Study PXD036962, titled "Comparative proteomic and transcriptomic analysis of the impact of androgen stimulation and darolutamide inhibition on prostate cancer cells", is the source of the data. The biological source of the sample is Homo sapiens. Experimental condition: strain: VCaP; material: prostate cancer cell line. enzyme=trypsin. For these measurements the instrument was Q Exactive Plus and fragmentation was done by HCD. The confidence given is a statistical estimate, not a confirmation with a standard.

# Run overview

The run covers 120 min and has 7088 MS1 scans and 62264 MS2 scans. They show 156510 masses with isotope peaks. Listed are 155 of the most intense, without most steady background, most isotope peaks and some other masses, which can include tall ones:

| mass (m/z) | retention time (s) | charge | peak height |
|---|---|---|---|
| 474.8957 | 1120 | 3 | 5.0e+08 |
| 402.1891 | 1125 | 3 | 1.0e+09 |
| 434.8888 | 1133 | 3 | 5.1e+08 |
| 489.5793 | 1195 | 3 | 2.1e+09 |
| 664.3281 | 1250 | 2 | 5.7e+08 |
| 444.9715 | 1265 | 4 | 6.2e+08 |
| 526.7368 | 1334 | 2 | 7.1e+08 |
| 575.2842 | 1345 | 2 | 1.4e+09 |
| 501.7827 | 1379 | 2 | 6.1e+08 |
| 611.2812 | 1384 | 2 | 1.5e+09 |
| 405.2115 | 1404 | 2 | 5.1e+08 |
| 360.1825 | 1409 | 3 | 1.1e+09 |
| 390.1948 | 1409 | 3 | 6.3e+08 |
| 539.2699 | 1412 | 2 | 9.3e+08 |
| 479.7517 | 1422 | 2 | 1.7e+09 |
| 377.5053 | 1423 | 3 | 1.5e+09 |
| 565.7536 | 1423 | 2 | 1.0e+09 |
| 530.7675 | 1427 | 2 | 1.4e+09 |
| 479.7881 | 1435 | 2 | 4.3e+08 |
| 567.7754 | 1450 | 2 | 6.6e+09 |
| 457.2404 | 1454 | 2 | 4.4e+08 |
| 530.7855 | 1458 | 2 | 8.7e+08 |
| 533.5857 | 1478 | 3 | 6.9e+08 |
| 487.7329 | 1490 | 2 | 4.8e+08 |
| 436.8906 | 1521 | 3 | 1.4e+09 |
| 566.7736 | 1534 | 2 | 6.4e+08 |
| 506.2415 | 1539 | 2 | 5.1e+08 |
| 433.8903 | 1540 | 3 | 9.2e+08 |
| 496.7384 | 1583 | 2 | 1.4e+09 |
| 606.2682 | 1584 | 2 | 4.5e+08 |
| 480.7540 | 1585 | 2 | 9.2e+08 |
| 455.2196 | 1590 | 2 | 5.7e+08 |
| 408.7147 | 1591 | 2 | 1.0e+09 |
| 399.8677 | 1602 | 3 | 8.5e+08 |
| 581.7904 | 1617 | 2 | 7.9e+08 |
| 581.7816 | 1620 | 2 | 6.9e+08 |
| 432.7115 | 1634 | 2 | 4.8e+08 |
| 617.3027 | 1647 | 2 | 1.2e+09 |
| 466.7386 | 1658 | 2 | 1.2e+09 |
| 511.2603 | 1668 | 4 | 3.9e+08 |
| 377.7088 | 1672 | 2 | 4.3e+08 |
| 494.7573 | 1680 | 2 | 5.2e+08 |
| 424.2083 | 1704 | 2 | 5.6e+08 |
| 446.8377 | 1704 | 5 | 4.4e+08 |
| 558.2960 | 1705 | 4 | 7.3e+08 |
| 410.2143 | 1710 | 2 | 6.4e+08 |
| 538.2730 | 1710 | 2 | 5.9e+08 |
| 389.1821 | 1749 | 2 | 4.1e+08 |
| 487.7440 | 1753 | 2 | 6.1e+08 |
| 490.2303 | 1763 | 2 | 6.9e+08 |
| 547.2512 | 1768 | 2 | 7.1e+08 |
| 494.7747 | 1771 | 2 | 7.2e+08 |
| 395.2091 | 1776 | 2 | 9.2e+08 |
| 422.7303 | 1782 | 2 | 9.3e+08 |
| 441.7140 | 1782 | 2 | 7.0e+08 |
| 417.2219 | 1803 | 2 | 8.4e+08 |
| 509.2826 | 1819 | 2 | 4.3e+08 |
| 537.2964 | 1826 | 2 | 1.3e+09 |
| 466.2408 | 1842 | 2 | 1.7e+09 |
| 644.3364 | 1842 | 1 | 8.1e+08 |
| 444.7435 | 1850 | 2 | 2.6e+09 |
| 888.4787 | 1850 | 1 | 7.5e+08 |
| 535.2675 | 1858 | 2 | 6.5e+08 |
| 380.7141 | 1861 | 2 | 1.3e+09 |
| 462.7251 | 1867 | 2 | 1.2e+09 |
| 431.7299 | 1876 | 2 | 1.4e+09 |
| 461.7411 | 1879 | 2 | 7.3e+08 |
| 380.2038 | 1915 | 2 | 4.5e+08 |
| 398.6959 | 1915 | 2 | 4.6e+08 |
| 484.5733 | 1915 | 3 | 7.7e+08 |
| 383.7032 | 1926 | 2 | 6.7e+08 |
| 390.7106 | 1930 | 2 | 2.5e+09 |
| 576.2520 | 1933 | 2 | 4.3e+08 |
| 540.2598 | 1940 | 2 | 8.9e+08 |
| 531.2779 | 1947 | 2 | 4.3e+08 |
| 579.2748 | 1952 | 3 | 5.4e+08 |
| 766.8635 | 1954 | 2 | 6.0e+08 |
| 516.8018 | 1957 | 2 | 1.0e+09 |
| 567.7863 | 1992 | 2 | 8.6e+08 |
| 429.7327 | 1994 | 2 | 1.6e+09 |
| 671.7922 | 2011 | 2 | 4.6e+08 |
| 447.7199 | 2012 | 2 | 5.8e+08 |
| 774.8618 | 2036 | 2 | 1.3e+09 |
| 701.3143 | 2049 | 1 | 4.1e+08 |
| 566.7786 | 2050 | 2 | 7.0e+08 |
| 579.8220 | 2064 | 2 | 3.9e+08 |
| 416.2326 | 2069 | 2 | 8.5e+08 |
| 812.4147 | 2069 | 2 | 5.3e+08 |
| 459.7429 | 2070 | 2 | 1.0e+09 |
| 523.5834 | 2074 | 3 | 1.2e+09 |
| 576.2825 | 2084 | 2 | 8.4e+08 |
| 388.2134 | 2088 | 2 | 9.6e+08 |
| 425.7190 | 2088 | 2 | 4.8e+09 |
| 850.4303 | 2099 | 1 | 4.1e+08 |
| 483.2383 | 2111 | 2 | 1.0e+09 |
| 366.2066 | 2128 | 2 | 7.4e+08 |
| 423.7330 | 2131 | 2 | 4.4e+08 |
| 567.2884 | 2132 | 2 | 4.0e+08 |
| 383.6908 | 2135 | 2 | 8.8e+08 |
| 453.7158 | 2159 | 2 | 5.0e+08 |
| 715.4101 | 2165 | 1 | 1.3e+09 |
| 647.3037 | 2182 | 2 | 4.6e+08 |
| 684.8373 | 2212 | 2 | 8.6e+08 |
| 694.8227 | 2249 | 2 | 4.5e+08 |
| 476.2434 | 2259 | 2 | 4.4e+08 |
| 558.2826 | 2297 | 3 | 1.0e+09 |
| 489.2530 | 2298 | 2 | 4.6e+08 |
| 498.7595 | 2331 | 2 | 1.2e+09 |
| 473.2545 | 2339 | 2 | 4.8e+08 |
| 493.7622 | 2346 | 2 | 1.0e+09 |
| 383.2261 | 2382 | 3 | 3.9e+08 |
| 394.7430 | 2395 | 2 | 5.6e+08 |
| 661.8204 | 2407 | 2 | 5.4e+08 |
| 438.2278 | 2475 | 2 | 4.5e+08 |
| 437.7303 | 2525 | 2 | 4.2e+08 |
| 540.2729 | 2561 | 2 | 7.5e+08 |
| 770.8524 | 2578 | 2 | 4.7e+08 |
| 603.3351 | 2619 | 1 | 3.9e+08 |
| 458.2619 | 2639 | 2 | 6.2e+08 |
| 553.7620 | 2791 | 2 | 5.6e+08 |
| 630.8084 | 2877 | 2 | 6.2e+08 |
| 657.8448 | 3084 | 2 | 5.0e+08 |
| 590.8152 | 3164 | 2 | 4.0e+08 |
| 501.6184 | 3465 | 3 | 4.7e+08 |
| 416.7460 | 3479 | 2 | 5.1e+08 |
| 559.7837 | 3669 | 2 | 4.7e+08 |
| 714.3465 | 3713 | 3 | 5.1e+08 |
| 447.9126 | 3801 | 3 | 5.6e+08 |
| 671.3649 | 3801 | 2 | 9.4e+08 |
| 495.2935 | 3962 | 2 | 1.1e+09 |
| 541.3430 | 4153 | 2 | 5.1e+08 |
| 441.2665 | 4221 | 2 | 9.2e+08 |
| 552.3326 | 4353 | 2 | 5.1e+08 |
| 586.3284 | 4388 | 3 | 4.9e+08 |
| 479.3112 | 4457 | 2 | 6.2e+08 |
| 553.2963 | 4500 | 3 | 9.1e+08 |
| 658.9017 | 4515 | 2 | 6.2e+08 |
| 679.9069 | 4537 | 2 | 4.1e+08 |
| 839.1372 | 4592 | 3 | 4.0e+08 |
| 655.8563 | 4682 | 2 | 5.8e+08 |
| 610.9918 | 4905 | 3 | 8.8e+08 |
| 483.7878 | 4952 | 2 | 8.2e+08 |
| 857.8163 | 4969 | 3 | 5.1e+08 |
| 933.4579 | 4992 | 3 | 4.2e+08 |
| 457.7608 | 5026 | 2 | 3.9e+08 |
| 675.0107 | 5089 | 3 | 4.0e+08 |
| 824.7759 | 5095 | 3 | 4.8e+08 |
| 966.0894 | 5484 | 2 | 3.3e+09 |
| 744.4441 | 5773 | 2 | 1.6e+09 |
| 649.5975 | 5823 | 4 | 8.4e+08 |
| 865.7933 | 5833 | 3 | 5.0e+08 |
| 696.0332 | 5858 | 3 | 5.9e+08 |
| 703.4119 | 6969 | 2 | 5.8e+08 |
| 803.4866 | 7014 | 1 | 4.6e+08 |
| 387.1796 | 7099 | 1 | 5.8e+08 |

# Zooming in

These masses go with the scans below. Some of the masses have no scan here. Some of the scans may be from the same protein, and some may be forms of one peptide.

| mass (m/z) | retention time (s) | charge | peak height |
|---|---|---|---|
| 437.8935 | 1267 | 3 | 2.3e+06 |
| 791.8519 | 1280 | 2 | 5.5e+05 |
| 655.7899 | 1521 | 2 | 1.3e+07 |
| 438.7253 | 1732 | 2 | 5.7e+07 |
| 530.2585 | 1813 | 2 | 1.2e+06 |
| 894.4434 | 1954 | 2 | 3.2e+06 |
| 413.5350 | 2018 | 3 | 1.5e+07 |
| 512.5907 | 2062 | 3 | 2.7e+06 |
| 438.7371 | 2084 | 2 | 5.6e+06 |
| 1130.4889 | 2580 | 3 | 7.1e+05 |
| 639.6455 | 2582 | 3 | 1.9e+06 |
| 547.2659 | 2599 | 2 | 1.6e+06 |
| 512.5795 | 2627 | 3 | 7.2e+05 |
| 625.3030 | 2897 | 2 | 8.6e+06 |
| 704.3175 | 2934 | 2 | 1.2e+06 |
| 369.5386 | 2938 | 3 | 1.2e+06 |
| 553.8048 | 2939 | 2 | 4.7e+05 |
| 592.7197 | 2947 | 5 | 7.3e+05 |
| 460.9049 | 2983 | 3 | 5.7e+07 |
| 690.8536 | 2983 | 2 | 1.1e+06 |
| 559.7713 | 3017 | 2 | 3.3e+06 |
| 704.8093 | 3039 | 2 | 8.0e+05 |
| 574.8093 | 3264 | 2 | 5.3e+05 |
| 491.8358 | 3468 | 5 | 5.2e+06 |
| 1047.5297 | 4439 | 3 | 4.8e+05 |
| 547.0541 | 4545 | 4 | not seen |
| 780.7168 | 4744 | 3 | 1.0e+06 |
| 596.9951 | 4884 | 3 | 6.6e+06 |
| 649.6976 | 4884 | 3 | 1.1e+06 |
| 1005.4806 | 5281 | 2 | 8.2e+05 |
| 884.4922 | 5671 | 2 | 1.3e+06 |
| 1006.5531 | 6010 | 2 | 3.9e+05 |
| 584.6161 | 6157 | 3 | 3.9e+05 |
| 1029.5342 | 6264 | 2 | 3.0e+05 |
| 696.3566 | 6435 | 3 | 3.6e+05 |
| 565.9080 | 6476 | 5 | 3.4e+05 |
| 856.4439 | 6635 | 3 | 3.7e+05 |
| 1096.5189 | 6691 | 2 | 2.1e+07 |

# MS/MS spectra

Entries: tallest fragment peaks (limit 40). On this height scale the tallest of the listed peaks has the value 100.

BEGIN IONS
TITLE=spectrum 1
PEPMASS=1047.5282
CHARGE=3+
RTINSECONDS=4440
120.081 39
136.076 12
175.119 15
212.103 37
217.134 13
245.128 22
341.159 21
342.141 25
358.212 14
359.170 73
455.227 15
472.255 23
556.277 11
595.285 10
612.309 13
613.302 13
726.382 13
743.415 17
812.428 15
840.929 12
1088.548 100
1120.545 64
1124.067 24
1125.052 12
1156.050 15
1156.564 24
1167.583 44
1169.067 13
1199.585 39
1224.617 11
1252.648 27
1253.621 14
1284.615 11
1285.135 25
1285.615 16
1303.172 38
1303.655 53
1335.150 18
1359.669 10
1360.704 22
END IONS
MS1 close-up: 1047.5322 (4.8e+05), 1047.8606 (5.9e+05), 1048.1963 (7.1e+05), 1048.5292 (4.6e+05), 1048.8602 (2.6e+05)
What each peak is:
175.119: y1+
1088.548: y9+
1120.545: y21++
1156.050: y22++
1199.585: y23++
1284.615: y25++
1335.150: y26++
212.103: b2+
359.170: b3+
472.255: b4+
743.415: b7+
1167.583: y10-H2O+
1124.067: y22-CH4SO++
341.159: b3-H2O+
342.141: b3-NH3+
455.227: b4-NH3+
556.277: b5-NH3+
612.309: b6-H2O+
613.302: b6-NH3+
726.382: b7-NH3+
812.428: b8-H2O+
1125.052: b23-NH3++
217.134: internal PF-CO
245.128: internal PF
358.212: internal PFL
120.081: F immonium
First choice: NPFLTGLSAPSPTNPFGAGEPGRPTLNQM[Oxidation]R
How sure: fairly high, 90%

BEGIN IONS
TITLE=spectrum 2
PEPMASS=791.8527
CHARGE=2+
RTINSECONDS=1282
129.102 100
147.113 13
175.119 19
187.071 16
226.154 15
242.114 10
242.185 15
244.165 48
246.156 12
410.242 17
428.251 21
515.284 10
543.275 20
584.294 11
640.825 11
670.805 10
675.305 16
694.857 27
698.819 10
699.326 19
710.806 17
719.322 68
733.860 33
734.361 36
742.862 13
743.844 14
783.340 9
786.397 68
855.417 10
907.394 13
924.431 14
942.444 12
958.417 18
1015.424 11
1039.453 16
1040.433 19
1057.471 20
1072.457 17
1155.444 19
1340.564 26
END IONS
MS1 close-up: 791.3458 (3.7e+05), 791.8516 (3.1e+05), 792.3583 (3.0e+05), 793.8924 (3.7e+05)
What each peak is:
147.113: y1+
244.165: y2+
515.284: y5+
786.397: y8+
1040.433: y10+
698.819: y13++
187.071: b2+
428.251: b4+
543.275: b5+
1155.444: b11+
129.102: y1-H2O+
226.154: y2-H2O+
855.417: y9-H3PO4+
942.444: y10-H3PO4+
410.242: b4-H2O+
699.326: b7-H3PO4+
1057.471: b11-H3PO4+
742.862: prec-H3PO4++
783.340: prec-NH3++
242.185: internal IK
First choice: GEIKDSS[Phospho]PSSSPSPK
How sure: fairly high, 90%
Could also be: GEIKDS[Phospho]SPSSSPSPK (very low, 5%)
The site of the modification is ambiguous.

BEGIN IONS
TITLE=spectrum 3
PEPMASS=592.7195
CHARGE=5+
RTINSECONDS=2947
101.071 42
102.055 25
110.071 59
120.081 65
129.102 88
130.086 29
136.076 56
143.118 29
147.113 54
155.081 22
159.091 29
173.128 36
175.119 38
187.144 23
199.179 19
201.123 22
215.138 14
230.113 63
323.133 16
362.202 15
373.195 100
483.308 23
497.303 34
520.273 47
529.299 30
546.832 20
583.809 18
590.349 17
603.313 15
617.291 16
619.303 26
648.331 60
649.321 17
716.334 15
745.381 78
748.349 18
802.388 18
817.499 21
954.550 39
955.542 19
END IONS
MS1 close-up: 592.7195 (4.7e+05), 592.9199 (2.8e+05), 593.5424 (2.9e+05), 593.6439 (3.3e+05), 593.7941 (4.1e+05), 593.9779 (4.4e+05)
What each peak is:
147.113: y1+
362.202: y4+
520.273: y6+
648.331: y8+
745.381: y9+
373.195: y9++
497.303: b8++
546.832: b9++
590.349: b10++
129.102: y1-H2O+
130.086: y1-NH3+
201.123: y2-NH3+
155.081: internal PG
230.113: internal AGT
101.071: Q immonium
102.055: E immonium
110.071: H immonium
159.091: W immonium
First choice: RKPLLQAWVSPSETHPVSAQPGAGTGSAK with an M+2 precursor
How sure: fairly high, 90%

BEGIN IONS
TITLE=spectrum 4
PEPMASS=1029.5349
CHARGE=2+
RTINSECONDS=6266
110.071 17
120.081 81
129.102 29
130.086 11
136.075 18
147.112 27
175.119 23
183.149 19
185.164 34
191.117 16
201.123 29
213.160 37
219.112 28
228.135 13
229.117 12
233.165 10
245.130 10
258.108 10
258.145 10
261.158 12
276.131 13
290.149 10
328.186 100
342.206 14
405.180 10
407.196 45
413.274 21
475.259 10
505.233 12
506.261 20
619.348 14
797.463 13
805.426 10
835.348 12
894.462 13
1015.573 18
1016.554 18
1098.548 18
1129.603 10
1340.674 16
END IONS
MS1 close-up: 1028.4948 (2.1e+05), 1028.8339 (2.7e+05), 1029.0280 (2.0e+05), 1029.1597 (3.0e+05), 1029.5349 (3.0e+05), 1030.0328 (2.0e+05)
What each peak is:
147.112: y1+
407.196: y3+
506.261: y4+
619.348: y5+
894.462: y7+
1098.548: y9+
1340.674: y11+
213.160: b2+
328.186: b3+
129.102: y1-H2O+
130.086: y1-NH3+
258.145: y2-H2O+
185.164: a2+
201.123: internal LD-CO
229.117: internal LD
233.165: internal IF-CO
261.158: internal IF
120.081: F immonium
First choice: VLDIFENQGFFQLVMEK with an M+1 precursor
How sure: high, 99%

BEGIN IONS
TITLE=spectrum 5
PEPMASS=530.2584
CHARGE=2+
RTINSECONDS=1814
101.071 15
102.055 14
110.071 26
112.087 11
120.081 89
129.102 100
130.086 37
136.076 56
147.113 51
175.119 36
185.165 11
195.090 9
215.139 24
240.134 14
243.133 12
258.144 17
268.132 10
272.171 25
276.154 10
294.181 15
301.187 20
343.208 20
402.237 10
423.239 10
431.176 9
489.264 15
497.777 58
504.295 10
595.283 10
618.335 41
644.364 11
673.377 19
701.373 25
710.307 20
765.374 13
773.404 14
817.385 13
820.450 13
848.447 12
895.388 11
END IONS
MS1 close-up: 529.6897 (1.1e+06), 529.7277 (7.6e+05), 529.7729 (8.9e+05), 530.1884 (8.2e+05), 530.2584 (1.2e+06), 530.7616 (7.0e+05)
What each peak is:
147.113: y1+
276.154: y2+
817.385: y7+
243.133: b2+
129.102: y1-H2O+
130.086: y1-NH3+
258.144: y2-H2O+
895.388: b8-H2O+
215.139: a2+
102.055: E immonium
110.071: H immonium
120.081: F immonium
First choice: LEAAHFDEK
How sure: fairly high, 90%

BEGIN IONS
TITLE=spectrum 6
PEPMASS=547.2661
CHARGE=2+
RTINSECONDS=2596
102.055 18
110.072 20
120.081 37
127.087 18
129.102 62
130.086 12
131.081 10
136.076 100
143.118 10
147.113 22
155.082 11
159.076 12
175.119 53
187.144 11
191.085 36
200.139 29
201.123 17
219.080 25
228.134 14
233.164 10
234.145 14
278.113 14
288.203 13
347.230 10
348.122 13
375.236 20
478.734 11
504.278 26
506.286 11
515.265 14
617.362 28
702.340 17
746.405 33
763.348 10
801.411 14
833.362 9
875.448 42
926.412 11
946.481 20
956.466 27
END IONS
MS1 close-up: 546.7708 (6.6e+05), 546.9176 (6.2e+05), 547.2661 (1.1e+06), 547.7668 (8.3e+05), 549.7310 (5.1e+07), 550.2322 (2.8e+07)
What each peak is:
175.119: y1+
288.203: y2+
375.236: y3+
504.278: y4+
617.362: y5+
746.405: y6+
875.448: y7+
946.481: y8+
219.080: b2+
348.122: b3+
155.082: b2-CH4SO+
191.085: a2+
515.265: prec-CH4SO++
102.055: E immonium
First choice: M[Oxidation]AEELESLR
How sure: high, 99%

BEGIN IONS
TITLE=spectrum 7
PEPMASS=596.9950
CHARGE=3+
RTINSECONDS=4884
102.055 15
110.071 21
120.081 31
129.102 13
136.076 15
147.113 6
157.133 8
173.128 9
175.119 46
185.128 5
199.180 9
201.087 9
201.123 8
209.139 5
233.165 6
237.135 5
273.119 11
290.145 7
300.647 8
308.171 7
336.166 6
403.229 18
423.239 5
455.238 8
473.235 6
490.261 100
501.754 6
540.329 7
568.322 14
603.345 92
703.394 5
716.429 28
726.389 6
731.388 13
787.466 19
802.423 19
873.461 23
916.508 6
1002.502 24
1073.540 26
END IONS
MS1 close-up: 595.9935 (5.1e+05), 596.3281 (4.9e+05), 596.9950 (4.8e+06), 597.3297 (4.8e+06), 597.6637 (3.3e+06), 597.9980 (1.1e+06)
What each peak is:
175.119: y1+
290.145: y2+
403.229: y3+
490.261: y4+
603.345: y5+
716.429: y6+
787.466: y7+
916.508: y8+
455.238: b4+
568.322: b5+
731.388: b6+
802.423: b7+
873.461: b8+
1002.502: b9+
501.754: b9++
1073.540: b10+
273.119: y2-NH3+
473.235: y4-NH3+
233.165: a2+
540.329: a5+
703.394: a6+
157.133: internal AL-CO
173.128: internal IS-CO
185.128: internal AL
201.087: internal AE
201.123: internal IS
308.171: internal LGH
102.055: E immonium
110.071: H immonium
120.081: F immonium
136.076: Y immonium
First choice: FLGHLYAAEALISLDR
How sure: high, 99%

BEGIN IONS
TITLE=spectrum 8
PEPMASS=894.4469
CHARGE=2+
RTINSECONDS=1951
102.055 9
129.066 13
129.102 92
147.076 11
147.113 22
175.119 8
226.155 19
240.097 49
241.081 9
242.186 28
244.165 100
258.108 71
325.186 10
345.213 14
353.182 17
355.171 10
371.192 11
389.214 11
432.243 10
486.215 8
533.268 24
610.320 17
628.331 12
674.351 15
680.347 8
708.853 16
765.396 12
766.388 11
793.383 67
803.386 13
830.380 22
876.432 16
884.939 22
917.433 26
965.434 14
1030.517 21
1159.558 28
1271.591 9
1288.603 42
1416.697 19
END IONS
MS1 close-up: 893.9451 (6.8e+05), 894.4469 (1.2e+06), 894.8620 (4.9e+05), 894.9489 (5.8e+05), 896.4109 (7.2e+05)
What each peak is:
147.113: y1+
244.165: y2+
345.213: y3+
432.243: y4+
674.351: y6+
803.386: y7+
917.433: y8+
1030.517: y9+
1159.558: y10+
1288.603: y11+
1416.697: y12+
708.853: y12++
765.396: y13++
258.108: b2+
371.192: b3+
628.331: b5+
129.102: y1-H2O+
226.155: y2-H2O+
240.097: b2-H2O+
241.081: b2-NH3+
353.182: b3-H2O+
610.320: b5-H2O+
102.055: a1+
884.939: prec-H2O++
242.186: internal LK
First choice: EQLKEELNENQSTPK with an M+1 precursor
How sure: fairly high, 90%

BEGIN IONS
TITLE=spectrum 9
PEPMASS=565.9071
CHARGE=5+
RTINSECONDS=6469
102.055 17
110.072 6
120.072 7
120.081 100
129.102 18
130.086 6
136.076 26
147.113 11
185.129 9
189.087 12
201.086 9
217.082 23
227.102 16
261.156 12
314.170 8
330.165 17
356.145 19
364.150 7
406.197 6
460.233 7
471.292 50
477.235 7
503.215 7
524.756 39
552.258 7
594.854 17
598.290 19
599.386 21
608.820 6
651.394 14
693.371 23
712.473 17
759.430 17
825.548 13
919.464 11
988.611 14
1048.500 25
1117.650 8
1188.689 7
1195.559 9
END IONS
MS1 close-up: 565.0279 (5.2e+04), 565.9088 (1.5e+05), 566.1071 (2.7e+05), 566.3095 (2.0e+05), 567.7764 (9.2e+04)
What each peak is:
147.113: y1+
261.156: y2+
471.292: y4+
599.386: y5+
712.473: y6+
825.548: y7+
988.611: y8+
1117.650: y9+
1188.689: y10+
594.854: y10++
651.394: y11++
759.430: y13++
693.371: b6+
919.464: b8+
460.233: b8++
1048.500: b9+
524.756: b9++
1195.559: b10+
598.290: b10++
129.102: y1-H2O+
130.086: y1-NH3+
185.129: internal LA
189.087: internal SE-CO
201.086: internal AE
217.082: internal SE
227.102: internal PE
314.170: internal ELA
330.165: internal ISE
356.145: internal PEE
364.150: internal AEY
406.197: internal EYL
477.235: internal EFIS
503.215: internal PEEF
102.055: E immonium
110.072: H immonium
120.081: F immonium
136.076: Y immonium
First choice: KHIQDAPEEFISELAEYLIKPLNK
How sure: high, 99%

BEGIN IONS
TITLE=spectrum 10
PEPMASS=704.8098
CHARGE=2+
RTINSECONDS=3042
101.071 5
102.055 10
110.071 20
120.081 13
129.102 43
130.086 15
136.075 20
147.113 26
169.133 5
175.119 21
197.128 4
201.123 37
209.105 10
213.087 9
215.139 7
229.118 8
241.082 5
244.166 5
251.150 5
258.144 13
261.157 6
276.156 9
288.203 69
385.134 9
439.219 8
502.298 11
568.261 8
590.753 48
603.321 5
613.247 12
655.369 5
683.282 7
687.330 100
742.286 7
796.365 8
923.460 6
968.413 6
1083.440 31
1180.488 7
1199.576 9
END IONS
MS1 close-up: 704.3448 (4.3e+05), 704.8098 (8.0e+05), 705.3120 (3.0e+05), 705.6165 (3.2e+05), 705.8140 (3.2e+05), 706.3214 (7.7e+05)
What each peak is:
147.113: y1+
276.156: y2+
439.219: y3+
568.261: y4+
683.282: y5+
796.365: y6+
968.413: y8+
1083.440: y9+
1180.488: y10+
590.753: y10++
229.118: b2+
613.247: b6+
129.102: y1-H2O+
130.086: y1-NH3+
258.144: y2-H2O+
201.123: a2+
213.087: internal PN[Deamidated]
385.134: internal PN[Deamidated]GD
102.055: E immonium
136.075: Y immonium
First choice: DLPN[Deamidated]GDIDEYEK
How sure: high, 99%

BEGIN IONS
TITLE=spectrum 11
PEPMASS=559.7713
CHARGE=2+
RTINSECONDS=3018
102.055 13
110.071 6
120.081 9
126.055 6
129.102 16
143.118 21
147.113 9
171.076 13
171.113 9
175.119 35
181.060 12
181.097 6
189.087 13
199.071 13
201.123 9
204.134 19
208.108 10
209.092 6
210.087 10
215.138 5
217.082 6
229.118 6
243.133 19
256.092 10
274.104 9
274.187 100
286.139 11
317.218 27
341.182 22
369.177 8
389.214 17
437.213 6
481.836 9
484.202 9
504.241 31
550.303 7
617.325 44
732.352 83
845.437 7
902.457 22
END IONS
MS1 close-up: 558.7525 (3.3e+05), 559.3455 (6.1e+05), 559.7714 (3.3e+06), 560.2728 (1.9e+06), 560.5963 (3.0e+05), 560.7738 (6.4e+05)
What each peak is:
175.119: y1+
274.187: y2+
389.214: y3+
504.241: y4+
617.325: y5+
732.352: y6+
845.437: y7+
902.457: y8+
217.082: b2+
274.104: b3+
199.071: b2-H2O+
256.092: b3-H2O+
369.177: b4-H2O+
484.202: b5-H2O+
102.055: a1+
189.087: a2+
143.118: internal GL-CO
171.113: internal GL
201.123: internal LD-CO
229.118: internal LD
286.139: internal GLD
First choice: ESGLDIDDVR
How sure: high, 99%

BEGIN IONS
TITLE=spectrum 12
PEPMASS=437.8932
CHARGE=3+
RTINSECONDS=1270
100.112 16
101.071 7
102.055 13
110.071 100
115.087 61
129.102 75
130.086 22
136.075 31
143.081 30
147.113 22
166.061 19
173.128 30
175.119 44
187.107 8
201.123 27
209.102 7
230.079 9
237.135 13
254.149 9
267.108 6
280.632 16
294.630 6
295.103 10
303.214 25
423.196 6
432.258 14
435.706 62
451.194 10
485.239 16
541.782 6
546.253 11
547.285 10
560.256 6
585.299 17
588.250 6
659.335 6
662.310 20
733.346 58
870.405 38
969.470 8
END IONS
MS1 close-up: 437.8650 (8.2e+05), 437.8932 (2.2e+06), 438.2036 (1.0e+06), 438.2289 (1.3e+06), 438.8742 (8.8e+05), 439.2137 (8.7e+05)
What each peak is:
175.119: y1+
303.214: y2+
432.258: y3+
547.285: y4+
662.310: y5+
733.346: y6+
870.405: y7+
435.706: y7++
969.470: y8+
485.239: y8++
541.782: y9++
585.299: y10++
143.081: b2+
115.087: a2+
173.128: internal SL-CO
201.123: internal SL
209.102: internal HA
237.135: internal VH
423.196: internal VHAD
102.055: E immonium
110.071: H immonium
First choice: AASLVHADDEKR
How sure: high, 99%

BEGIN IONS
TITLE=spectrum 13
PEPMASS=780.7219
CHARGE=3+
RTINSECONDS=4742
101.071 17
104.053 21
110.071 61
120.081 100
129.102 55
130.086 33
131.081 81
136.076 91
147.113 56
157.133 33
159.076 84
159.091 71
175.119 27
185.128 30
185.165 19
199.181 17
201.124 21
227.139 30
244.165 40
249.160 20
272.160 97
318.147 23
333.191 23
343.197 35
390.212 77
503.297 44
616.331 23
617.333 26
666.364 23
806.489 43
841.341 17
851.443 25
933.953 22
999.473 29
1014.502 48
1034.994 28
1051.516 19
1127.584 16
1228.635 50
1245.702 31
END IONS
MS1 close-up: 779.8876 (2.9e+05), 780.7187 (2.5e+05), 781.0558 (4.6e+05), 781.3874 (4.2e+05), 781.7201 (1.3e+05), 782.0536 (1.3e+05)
What each peak is:
147.113: y1+
333.191: y2+
390.212: y3+
503.297: y4+
666.364: y5+
851.443: y7+
1014.502: y8+
1127.584: y9+
1228.635: y10+
933.953: y16++
999.473: y17++
1034.994: y18++
159.076: b2+
272.160: b3+
343.197: b4+
129.102: y1-H2O+
130.086: y1-NH3+
131.081: a2+
244.165: a3+
157.133: internal AL-CO
185.128: internal AL
104.053: M immonium
110.071: H immonium
136.076: Y immonium
159.091: W immonium
First choice: SALAMADSDHLTIYNAYLGWK
How sure: fairly high, 90%

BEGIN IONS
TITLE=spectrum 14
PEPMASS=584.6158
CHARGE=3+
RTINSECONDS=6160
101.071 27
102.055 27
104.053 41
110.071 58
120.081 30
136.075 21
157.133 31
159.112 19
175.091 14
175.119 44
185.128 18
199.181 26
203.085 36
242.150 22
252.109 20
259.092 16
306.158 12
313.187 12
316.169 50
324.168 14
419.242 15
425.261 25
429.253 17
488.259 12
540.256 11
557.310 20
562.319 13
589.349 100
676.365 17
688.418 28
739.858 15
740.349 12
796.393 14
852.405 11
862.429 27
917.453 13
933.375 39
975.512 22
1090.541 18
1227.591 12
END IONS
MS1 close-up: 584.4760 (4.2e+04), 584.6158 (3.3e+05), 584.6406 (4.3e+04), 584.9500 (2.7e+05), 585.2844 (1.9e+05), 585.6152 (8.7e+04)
What each peak is:
175.119: y1+
306.158: y2+
419.242: y3+
589.349: y5+
688.418: y6+
324.168: b3+
933.375: b8+
917.453: y8-NH3+
540.256: b5-H2O+
159.112: a2+
102.055: E immonium
104.053: M immonium
110.071: H immonium
120.081: F immonium
First choice: SVHSFMEDMVGILMR
How sure: high, 99%

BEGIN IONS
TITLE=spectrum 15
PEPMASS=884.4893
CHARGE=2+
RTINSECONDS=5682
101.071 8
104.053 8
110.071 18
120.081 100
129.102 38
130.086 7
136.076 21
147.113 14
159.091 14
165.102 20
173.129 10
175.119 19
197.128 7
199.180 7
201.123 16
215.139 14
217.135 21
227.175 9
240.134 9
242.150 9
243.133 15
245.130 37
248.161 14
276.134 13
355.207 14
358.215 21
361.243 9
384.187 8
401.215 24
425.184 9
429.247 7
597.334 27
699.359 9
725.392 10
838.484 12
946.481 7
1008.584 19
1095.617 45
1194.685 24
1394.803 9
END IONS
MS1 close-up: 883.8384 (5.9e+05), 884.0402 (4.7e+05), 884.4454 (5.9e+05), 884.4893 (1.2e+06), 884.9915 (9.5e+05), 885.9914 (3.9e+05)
What each peak is:
175.119: y1+
401.215: y3+
597.334: y5+
725.392: y6+
838.484: y7+
1008.584: y9+
1095.617: y10+
1194.685: y11+
1394.803: y13+
243.133: b2+
384.187: y3-NH3+
215.139: a2+
101.071: Q immonium
104.053: M immonium
First choice: ELMSLVSGLLQPVPER
How sure: high, 99%

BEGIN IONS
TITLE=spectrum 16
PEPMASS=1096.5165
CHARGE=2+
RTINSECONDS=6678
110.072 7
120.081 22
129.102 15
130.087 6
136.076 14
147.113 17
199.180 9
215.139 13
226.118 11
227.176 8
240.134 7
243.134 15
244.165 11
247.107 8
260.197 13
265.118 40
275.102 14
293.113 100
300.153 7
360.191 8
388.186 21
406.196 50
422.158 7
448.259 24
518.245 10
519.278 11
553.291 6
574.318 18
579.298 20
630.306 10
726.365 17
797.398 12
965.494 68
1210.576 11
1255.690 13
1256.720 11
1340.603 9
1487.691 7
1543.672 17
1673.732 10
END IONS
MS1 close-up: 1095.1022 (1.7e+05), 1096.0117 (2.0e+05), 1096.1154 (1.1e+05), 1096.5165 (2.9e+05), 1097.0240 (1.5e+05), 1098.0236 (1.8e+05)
What each peak is:
147.113: y1+
260.197: y2+
448.259: y4+
579.298: y5+
726.365: y6+
797.398: y7+
965.494: y9+
1340.603: y12+
1673.732: y15+
293.113: b2+
406.196: b3+
519.278: b4+
129.102: y1-H2O+
130.087: y1-NH3+
275.102: b2-H2O+
388.186: b3-H2O+
630.306: b5-H2O+
265.118: a2+
199.180: internal II-CO
215.139: internal IE-CO
227.176: internal II
240.134: internal PAA
243.134: internal IE
300.153: internal IEG
518.245: internal PAAFM
120.081: F immonium
136.076: Y immonium
First choice: EYIIEGFEN[Deamidated]MPAAFMGMLK
How sure: low, 45%
Could also be: EYIIEGFENMPAAFMGMLK with an M+1 precursor (very low, 5%)
The extra dalton could be deamidation or an isotope peak.

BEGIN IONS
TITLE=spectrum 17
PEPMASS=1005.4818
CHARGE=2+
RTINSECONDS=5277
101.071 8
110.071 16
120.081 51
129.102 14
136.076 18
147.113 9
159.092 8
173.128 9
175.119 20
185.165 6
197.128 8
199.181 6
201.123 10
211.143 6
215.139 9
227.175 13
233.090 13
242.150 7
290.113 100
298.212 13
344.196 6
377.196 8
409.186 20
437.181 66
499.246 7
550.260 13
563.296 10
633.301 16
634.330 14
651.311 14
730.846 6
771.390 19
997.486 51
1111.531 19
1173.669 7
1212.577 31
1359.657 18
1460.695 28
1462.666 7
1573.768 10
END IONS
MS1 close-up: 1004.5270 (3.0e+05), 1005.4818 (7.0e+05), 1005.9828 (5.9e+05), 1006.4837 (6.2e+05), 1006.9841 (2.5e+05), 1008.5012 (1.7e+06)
What each peak is:
175.119: y1+
377.196: y3+
563.296: y5+
634.330: y6+
771.390: y7+
997.486: y9+
499.246: y9++
1111.531: y10+
1212.577: y11+
1359.657: y12+
1460.695: y13+
730.846: y13++
1573.768: y14+
233.090: b2+
290.113: b3+
437.181: b4+
550.260: b5+
651.311: b6+
633.301: b6-H2O+
409.186: a4+
197.128: internal IT-H2O
215.139: internal IT
110.071: H immonium
120.081: F immonium
First choice: [Formyl]-GFGFITFTNPEHASVAMR
How sure: fairly high, 90%

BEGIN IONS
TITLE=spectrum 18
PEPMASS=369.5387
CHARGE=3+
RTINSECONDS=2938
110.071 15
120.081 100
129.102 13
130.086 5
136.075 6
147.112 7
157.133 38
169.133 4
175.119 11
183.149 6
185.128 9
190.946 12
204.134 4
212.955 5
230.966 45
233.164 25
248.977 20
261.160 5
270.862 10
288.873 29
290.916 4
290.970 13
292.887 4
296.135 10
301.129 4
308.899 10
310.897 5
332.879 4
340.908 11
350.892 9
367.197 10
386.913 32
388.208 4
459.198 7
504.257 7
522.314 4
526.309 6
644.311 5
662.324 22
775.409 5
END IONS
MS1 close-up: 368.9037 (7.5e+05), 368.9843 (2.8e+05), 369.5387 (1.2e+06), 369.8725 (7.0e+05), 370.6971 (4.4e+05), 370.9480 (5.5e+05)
What each peak is:
147.112: y1+
204.134: y2+
367.197: y3+
504.257: y4+
662.324: y6+
775.409: y7+
388.208: y7++
261.160: b2+
129.102: y1-H2O+
130.086: y1-NH3+
644.311: y6-H2O+
233.164: a2+
157.133: internal LA-CO
185.128: internal LA
296.135: internal GTH
301.129: internal HY
459.198: internal GTHY
110.071: H immonium
120.081: F immonium
136.075: Y immonium
First choice: FLALGTHYGK
How sure: high, 99%

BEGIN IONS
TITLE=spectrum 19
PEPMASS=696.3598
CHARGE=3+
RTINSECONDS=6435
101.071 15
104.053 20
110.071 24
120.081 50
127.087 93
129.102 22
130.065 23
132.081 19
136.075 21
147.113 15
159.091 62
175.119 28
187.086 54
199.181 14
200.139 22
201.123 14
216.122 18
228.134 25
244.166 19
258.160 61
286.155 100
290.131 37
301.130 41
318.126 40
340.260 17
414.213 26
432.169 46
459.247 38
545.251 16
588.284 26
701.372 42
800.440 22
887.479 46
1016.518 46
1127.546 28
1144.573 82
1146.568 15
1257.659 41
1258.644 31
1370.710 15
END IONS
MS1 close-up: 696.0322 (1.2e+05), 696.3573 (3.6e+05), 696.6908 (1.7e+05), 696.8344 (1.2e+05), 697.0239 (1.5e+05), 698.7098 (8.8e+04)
What each peak is:
175.119: y1+
459.247: y3+
588.284: y4+
701.372: y5+
800.440: y6+
887.479: y7+
1016.518: y8+
1144.573: y9+
1257.659: y10+
286.155: b2+
1127.546: y9-NH3+
258.160: a2+
200.139: internal NL-CO
228.134: internal NL
290.131: internal WM-CO
301.130: internal WN
318.126: internal WM
414.213: internal WNL
432.169: internal MWN
545.251: internal MWNL
101.071: Q immonium
104.053: M immonium
110.071: H immonium
120.081: F immonium
159.091: W immonium
First choice: VWMWNLIQESVLEHFR
How sure: high, 99%

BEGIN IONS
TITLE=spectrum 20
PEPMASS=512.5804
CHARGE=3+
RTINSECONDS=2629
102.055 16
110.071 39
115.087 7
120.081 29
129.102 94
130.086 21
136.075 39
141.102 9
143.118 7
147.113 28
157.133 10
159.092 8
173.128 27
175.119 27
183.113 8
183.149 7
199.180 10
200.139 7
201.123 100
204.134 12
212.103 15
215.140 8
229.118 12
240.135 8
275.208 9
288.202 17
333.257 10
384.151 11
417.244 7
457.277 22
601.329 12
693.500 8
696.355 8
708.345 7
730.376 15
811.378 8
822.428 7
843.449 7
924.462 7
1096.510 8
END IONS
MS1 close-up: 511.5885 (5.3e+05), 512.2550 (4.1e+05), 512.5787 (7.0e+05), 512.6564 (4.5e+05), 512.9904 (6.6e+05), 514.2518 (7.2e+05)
What each peak is:
147.113: y1+
275.208: y2+
696.355: y5+
811.378: y6+
924.462: y7+
1096.510: y9+
229.118: b2+
129.102: y1-H2O+
130.086: y1-NH3+
201.123: a2+
384.151: internal PNGD
102.055: E immonium
136.075: Y immonium
First choice: DLPNGDIDEYEKK
How sure: high, 99%

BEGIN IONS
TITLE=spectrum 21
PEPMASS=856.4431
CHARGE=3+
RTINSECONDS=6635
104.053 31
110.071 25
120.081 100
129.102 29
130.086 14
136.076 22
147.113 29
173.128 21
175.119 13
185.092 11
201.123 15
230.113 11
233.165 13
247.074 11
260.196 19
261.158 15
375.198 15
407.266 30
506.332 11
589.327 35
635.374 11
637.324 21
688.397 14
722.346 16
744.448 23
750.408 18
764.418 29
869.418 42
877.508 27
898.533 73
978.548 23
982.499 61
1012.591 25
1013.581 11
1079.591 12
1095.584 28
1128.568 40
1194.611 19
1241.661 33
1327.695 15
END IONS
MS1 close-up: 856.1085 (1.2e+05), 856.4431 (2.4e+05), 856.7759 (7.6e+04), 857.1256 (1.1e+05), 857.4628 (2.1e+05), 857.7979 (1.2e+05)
What each peak is:
147.113: y1+
260.196: y2+
407.266: y3+
506.332: y4+
635.374: y5+
764.418: y6+
877.508: y7+
978.548: y8+
1079.591: y9+
1194.611: y10+
201.123: b2+
637.324: b6+
750.408: b7+
1128.568: b11+
1241.661: b12+
129.102: y1-H2O+
130.086: y1-NH3+
173.128: a2+
233.165: internal FL-CO
247.074: internal MD
261.158: internal FL
104.053: M immonium
110.071: H immonium
120.081: F immonium
First choice: SLDALHLSSFGLMDTTLEEVFLK with an M+1 precursor
How sure: high, 99%

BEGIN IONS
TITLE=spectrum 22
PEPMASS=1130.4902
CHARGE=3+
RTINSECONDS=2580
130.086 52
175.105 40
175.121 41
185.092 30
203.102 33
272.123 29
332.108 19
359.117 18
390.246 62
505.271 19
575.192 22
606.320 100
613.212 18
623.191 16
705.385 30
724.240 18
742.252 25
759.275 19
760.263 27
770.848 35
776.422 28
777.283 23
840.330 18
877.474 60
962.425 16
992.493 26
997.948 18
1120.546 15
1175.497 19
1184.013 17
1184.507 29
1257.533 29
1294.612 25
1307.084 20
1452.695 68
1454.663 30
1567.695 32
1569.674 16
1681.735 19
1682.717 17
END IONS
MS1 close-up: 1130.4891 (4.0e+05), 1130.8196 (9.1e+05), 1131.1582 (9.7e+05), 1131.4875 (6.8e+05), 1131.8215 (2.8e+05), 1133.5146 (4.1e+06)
What each peak is:
175.121: y1+
390.246: y3+
505.271: y4+
606.320: y5+
705.385: y6+
776.422: y7+
877.474: y8+
992.493: y9+
1120.546: y10+
1294.612: y12+
1452.695: y14+
1567.695: y15+
1681.735: y16+
962.425: y18++
997.948: y19++
1184.013: y23++
1257.533: y24++
1307.084: y25++
203.102: b2+
777.283: b7+
1175.497: y23-NH3++
185.092: b2-H2O+
272.123: b3-H2O+
759.275: b7-H2O+
760.263: b7-NH3+
175.105: a2+
332.108: internal SED
359.117: internal EDN
1184.507: y23++ isotope
First choice: TTSEDNEVFGEADANQNN[Deamidated]GTSSQDTAVTDSKR
How sure: fairly high, 95%

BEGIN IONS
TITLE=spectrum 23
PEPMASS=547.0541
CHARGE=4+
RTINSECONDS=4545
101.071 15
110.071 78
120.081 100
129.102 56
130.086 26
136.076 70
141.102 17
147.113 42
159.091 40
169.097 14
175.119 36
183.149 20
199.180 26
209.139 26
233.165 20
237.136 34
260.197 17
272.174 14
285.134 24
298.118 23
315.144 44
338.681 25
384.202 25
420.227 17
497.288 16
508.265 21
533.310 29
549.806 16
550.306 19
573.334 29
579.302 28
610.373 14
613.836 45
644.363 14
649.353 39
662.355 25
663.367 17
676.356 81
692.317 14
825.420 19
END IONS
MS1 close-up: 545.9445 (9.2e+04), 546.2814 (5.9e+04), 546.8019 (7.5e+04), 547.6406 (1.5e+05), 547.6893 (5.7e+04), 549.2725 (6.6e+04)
What each peak is:
175.119: y1+
508.265: y3+
579.302: y4+
676.356: y5+
338.681: y5++
237.136: b2+
549.806: b10++
613.836: b11++
649.353: b12++
209.139: a2+
141.102: internal AP-CO
169.097: internal AP
101.071: Q immonium
110.071: H immonium
120.081: F immonium
159.091: W immonium
550.306: b10++ isotope
First choice: HVAELLINHAQAPIPAWFR with an M+2 precursor
How sure: high, 99%

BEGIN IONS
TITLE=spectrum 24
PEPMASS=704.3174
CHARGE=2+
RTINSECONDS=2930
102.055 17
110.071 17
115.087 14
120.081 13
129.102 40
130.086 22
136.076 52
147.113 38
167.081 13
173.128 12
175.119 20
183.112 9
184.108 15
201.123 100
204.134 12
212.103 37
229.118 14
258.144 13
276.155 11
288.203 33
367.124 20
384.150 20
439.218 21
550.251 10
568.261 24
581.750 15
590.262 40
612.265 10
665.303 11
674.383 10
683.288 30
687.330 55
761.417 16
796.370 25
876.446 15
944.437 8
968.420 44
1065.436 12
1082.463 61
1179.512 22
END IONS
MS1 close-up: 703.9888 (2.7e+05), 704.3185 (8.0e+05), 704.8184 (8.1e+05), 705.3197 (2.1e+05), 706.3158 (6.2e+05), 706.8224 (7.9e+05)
Against scan 10, this peptide measures about 0.98 Da lighter. Shared peaks include that scan's b2+, y1+, y2+, y3+, y4+, y5+, y6+ and y8+. Shifted by that mass, divided by the ion's charge: scan 10's b6+ to 612.265, y9+ to 1082.463, y10+ to 1179.512, y10++ to 590.262.
What each peak is:
147.113: y1+
276.155: y2+
439.218: y3+
568.261: y4+
683.288: y5+
796.370: y6+
968.420: y8+
1082.463: y9+
1179.512: y10+
590.262: y10++
229.118: b2+
612.265: b6+
129.102: y1-H2O+
130.086: y1-NH3+
258.144: y2-H2O+
550.251: y4-H2O+
1065.436: y9-NH3+
581.750: y10-NH3++
201.123: a2+
184.108: internal PN-CO
212.103: internal PN
384.150: internal PNGD
102.055: E immonium
136.076: Y immonium
First choice: DLPNGDIDEYEK
How sure: high, 99%

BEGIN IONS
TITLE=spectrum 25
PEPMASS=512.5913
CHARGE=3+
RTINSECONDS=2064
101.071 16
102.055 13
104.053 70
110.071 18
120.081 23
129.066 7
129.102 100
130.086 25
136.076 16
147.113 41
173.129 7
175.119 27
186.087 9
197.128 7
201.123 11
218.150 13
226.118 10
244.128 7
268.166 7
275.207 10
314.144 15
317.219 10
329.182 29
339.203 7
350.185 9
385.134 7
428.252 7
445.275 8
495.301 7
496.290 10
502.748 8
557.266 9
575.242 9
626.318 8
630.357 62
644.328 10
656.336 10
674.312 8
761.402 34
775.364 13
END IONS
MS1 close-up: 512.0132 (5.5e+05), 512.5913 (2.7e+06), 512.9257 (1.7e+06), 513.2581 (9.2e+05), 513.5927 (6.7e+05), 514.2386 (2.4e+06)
What each peak is:
147.113: y1+
218.150: y2+
317.219: y3+
445.275: y4+
630.357: y6+
761.402: y7+
428.252: b4+
644.328: b6+
775.364: b7+
129.102: y1-H2O+
130.086: y1-NH3+
201.123: y2-NH3+
626.318: b6-H2O+
186.087: internal GQ
314.144: internal GQQ
101.071: Q immonium
102.055: E immonium
104.053: M immonium
First choice: LKEGDTMMGQQVAK
How sure: high, 99%

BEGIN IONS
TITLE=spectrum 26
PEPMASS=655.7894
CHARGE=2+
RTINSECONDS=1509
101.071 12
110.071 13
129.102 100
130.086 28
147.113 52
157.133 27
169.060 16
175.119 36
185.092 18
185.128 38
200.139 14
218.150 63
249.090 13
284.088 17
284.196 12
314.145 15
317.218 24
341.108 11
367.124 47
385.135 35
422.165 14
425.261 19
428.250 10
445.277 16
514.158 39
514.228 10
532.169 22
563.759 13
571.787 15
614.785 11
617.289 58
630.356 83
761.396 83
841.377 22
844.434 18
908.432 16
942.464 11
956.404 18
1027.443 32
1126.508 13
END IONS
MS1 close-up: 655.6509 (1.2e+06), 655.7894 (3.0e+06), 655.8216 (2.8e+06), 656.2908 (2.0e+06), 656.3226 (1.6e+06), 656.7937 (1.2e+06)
Against scan 25, this peptide measures about 225.19 Da lighter. Recurring here: that scan's y1+, y2+, y3+, y4+, y6+ and y7+.
What each peak is:
147.113: y1+
218.150: y2+
317.218: y3+
445.277: y4+
630.356: y6+
761.396: y7+
908.432: y8+
129.102: y1-H2O+
130.086: y1-NH3+
200.139: y2-H2O+
428.250: y4-NH3+
844.434: y8-CH4SO+
169.060: b2-H2O+
284.088: b3-H2O+
385.135: b4-H2O+
532.169: b5-H2O+
249.090: internal TM[Oxidation]
314.145: internal GQQ
101.071: Q immonium
First choice: EGDTM[Oxidation]MGQQVAK
How sure: high, 99%
Looks chimeric with: ALVADSHPESER/2 at m/z 655.82, with y1+ 175.119, b2+ 185.128, b3+ 284.196, y5+ 617.289, y7+ 841.377, y8+ 956.404, y9+ 1027.443, y10+ 1126.508

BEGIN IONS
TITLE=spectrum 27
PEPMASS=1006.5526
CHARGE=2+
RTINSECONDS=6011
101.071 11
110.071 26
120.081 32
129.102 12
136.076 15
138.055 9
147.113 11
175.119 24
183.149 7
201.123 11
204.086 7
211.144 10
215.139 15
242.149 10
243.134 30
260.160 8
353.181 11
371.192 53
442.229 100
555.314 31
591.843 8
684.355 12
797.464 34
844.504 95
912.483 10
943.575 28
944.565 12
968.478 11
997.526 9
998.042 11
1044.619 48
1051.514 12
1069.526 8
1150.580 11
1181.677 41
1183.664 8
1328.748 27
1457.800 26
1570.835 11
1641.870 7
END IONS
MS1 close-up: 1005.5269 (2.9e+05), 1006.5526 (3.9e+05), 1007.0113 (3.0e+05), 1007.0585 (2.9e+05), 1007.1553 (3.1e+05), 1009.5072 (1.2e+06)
What each peak is:
175.119: y1+
844.504: y7+
943.575: y8+
1044.619: y9+
1181.677: y10+
1328.748: y11+
1457.800: y12+
243.134: b2+
371.192: b3+
442.229: b4+
555.314: b5+
684.355: b6+
968.478: b8+
1069.526: b9+
353.181: b3-H2O+
1051.514: b9-H2O+
1150.580: b10-H2O+
215.139: a2+
998.042: prec-NH3++
201.123: internal TV
242.149: internal LQ
101.071: Q immonium
110.071: H immonium
120.081: F immonium
First choice: [Formyl]-TLQALEFHTVPFQLLAR
How sure: fairly high, 85%

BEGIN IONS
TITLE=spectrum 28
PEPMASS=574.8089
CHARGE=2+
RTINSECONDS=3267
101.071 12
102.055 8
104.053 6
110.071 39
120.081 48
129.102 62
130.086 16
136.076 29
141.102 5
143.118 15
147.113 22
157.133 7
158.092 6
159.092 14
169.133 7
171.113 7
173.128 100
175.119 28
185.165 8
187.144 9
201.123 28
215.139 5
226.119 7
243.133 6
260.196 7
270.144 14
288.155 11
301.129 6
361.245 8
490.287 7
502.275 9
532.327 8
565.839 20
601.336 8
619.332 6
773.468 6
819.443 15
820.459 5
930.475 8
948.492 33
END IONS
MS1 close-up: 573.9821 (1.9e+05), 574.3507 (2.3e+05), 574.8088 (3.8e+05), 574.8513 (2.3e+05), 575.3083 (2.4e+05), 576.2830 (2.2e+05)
What each peak is:
147.113: y1+
260.196: y2+
361.245: y3+
490.287: y4+
619.332: y5+
819.443: y7+
948.492: y8+
201.123: b2+
129.102: y1-H2O+
130.086: y1-NH3+
930.475: y8-H2O+
173.128: a2+
102.055: E immonium
First choice: TVESLEETLK
How sure: high, 99%

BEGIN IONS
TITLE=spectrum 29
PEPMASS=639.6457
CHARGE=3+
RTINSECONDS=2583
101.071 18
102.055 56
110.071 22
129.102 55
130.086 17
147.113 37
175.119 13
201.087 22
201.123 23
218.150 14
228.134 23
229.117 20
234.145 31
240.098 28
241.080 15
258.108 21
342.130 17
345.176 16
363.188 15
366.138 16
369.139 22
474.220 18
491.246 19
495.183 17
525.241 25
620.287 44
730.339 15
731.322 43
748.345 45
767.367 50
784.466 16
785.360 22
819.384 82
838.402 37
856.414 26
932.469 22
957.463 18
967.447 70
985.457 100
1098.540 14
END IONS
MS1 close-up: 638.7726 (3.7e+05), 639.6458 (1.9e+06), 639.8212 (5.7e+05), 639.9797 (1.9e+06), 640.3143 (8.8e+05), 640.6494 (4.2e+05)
What each peak is:
147.113: y1+
234.145: y2+
363.188: y3+
491.246: y4+
620.287: y5+
748.345: y6+
819.384: y7+
932.469: y8+
258.108: b2+
856.414: b7+
985.457: b8+
1098.540: b9+
129.102: y1-H2O+
130.086: y1-NH3+
345.176: y3-H2O+
474.220: y4-NH3+
730.339: y6-H2O+
731.322: y6-NH3+
240.098: b2-H2O+
241.080: b2-NH3+
369.139: b3-H2O+
525.241: b4-H2O+
767.367: b6-H2O+
838.402: b7-H2O+
967.447: b8-H2O+
102.055: a1+
957.463: a8+
201.087: internal EA
101.071: Q immonium
First choice: EQERLEAELAQEQESK
How sure: high, 99%

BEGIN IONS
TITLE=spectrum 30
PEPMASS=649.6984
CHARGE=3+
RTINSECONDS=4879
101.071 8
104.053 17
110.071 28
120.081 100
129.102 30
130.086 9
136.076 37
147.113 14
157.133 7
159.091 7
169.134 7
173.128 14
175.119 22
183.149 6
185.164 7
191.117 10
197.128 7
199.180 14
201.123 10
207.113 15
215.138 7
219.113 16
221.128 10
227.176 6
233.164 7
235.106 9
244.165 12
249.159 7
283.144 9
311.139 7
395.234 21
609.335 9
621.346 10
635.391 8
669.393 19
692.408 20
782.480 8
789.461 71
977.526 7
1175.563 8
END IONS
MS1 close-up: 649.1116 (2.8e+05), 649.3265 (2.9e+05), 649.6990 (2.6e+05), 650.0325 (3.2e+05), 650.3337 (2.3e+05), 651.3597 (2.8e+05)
What each peak is:
175.119: y1+
635.391: y5+
692.408: y6+
789.461: y7+
395.234: y7++
977.526: y9+
669.393: b6+
782.480: b7+
173.128: internal LS-CO
199.180: internal LL-CO
201.123: internal LS
207.113: internal SF-CO
227.176: internal LL
235.106: internal SF
104.053: M immonium
120.081: F immonium
First choice: KANELLLSTGMPGSFLIR
How sure: fairly high, 90%

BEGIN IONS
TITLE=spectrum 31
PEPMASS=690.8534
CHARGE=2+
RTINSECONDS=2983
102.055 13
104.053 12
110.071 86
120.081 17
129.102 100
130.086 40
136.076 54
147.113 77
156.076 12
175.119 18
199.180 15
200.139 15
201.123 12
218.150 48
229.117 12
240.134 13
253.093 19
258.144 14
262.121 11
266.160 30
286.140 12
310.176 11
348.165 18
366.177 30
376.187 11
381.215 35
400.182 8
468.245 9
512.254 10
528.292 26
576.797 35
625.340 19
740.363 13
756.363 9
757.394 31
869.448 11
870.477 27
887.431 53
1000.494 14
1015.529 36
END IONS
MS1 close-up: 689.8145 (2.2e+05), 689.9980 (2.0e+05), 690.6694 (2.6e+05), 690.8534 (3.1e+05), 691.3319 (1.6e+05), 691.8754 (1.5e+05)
What each peak is:
147.113: y1+
218.150: y2+
381.215: y3+
512.254: y4+
625.340: y5+
740.363: y6+
887.431: y7+
1015.529: y8+
576.797: y9++
229.117: b2+
366.177: b3+
756.363: b6+
869.448: b7+
1000.494: b8+
129.102: y1-H2O+
130.086: y1-NH3+
200.139: y2-H2O+
348.165: b3-H2O+
201.123: a2+
253.093: internal DH
266.160: internal HK
376.187: internal FDL
104.053: M immonium
110.071: H immonium
120.081: F immonium
136.076: Y immonium
First choice: LDHKFDLMYAK
How sure: high, 99%

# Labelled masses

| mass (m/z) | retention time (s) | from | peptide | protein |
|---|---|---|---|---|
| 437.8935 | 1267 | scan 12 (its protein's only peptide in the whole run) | AASLVHADDEKR | VGLL4 (rests on one peptide) |
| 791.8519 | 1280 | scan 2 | GEIKDSS[Phospho]PSSSPSPK (site uncertain) | RAB11FIP1 |
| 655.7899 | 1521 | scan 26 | EGDTM[Oxidation]MGQQVAK | PTGR1 |
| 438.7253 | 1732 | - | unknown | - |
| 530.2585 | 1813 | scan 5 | LEAAHFDEK | DDX49 |
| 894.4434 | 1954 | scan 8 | EQLKEELNENQSTPK with an M+1 precursor | - |
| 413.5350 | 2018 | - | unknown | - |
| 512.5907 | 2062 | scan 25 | LKEGDTMMGQQVAK | PTGR1 |
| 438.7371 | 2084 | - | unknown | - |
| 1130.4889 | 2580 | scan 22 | TTSEDNEVFGEADANQNN[Deamidated]GTSSQDTAVTDSKR | MBP |
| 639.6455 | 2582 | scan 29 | EQERLEAELAQEQESK | CDC42BPG |
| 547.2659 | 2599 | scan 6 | M[Oxidation]AEELESLR | CDC42BPG |
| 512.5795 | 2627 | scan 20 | DLPNGDIDEYEKK | DDX50 |
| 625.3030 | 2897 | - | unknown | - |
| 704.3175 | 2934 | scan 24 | DLPNGDIDEYEK | DDX50 |
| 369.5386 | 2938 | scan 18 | FLALGTHYGK | VPS41 |
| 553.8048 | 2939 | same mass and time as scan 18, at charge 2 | FLALGTHYGK | VPS41 |
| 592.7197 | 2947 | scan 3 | RKPLLQAWVSPSETHPVSAQPGAGTGSAK with an M+2 precursor | RAB11FIP1 |
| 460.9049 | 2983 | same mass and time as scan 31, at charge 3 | LDHKFDLMYAK | TUBA1A (or a close relative) |
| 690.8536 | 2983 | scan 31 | LDHKFDLMYAK | TUBA1A (or a close relative) |
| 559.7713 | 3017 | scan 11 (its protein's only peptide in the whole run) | ESGLDIDDVR | TOB1 (rests on one peptide) |
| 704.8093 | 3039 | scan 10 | DLPN[Deamidated]GDIDEYEK | DDX50 |
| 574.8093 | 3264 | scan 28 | TVESLEETLK | PTGR1 |
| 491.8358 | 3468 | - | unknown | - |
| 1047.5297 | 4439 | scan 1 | NPFLTGLSAPSPTNPFGAGEPGRPTLNQM[Oxidation]R | EPN3 |
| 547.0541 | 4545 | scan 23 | HVAELLINHAQAPIPAWFR with an M+2 precursor | URB2 |
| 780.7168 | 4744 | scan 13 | SALAMADSDHLTIYNAYLGWK | DHX29 |
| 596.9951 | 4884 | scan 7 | FLGHLYAAEALISLDR | CNOT10 |
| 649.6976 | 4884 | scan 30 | KANELLLSTGMPGSFLIR | SH2D4A |
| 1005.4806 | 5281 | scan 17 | [Formyl]-GFGFITFTNPEHASVAMR | RBM3 |
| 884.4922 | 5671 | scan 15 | ELMSLVSGLLQPVPER | PASK |
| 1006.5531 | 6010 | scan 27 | [Formyl]-TLQALEFHTVPFQLLAR | LGALS3BP |
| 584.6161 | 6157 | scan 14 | SVHSFMEDMVGILMR | KMT2B |
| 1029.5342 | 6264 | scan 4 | VLDIFENQGFFQLVMEK with an M+1 precursor | PASK |
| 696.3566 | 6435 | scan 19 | VWMWNLIQESVLEHFR | MMAA |
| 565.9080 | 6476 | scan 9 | KHIQDAPEEFISELAEYLIKPLNK | UFL1 |
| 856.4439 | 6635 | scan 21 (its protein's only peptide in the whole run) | SLDALHLSSFGLMDTTLEEVFLK with an M+1 precursor | ABCA2 (rests on one peptide) |
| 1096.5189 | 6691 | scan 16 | EYIIEGFEN[Deamidated]MPAAFMGMLK (only a guess) | PTGR1, if the peptide is right |

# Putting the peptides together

- Scans 2 and 3: 2 peptides of Rab11 family-interacting protein 1 (RAB11FIP1, Q6WKZ4). These scans cover residues 333-347 and 1145-1173 of its 1283 residues.
- Scans 4 and 15: 2 peptides of PAS domain-containing serine/threonine-protein kinase (PASK, Q96RG2). These scans cover residues 1067-1083 and 1223-1238 of its 1323 residues.
- Scans 6 and 29: 2 peptides of Serine/threonine-protein kinase MRCK gamma (CDC42BPG, Q6DT37). These scans cover residues 648-663 and 705-713 of its 1551 residues.
- Scans 10, 20 and 24: 2 peptides of ATP-dependent RNA helicase DDX50 (DDX50, Q9BQ39). These scans cover residues 95-107 of its 737 residues.
- Scans 25, 26 and 28: 3 peptides of Prostaglandin reductase 1 (PTGR1, Q14914). These scans cover residues 57-70 and 195-204 of its 329 residues. Scan 16 may belong here too.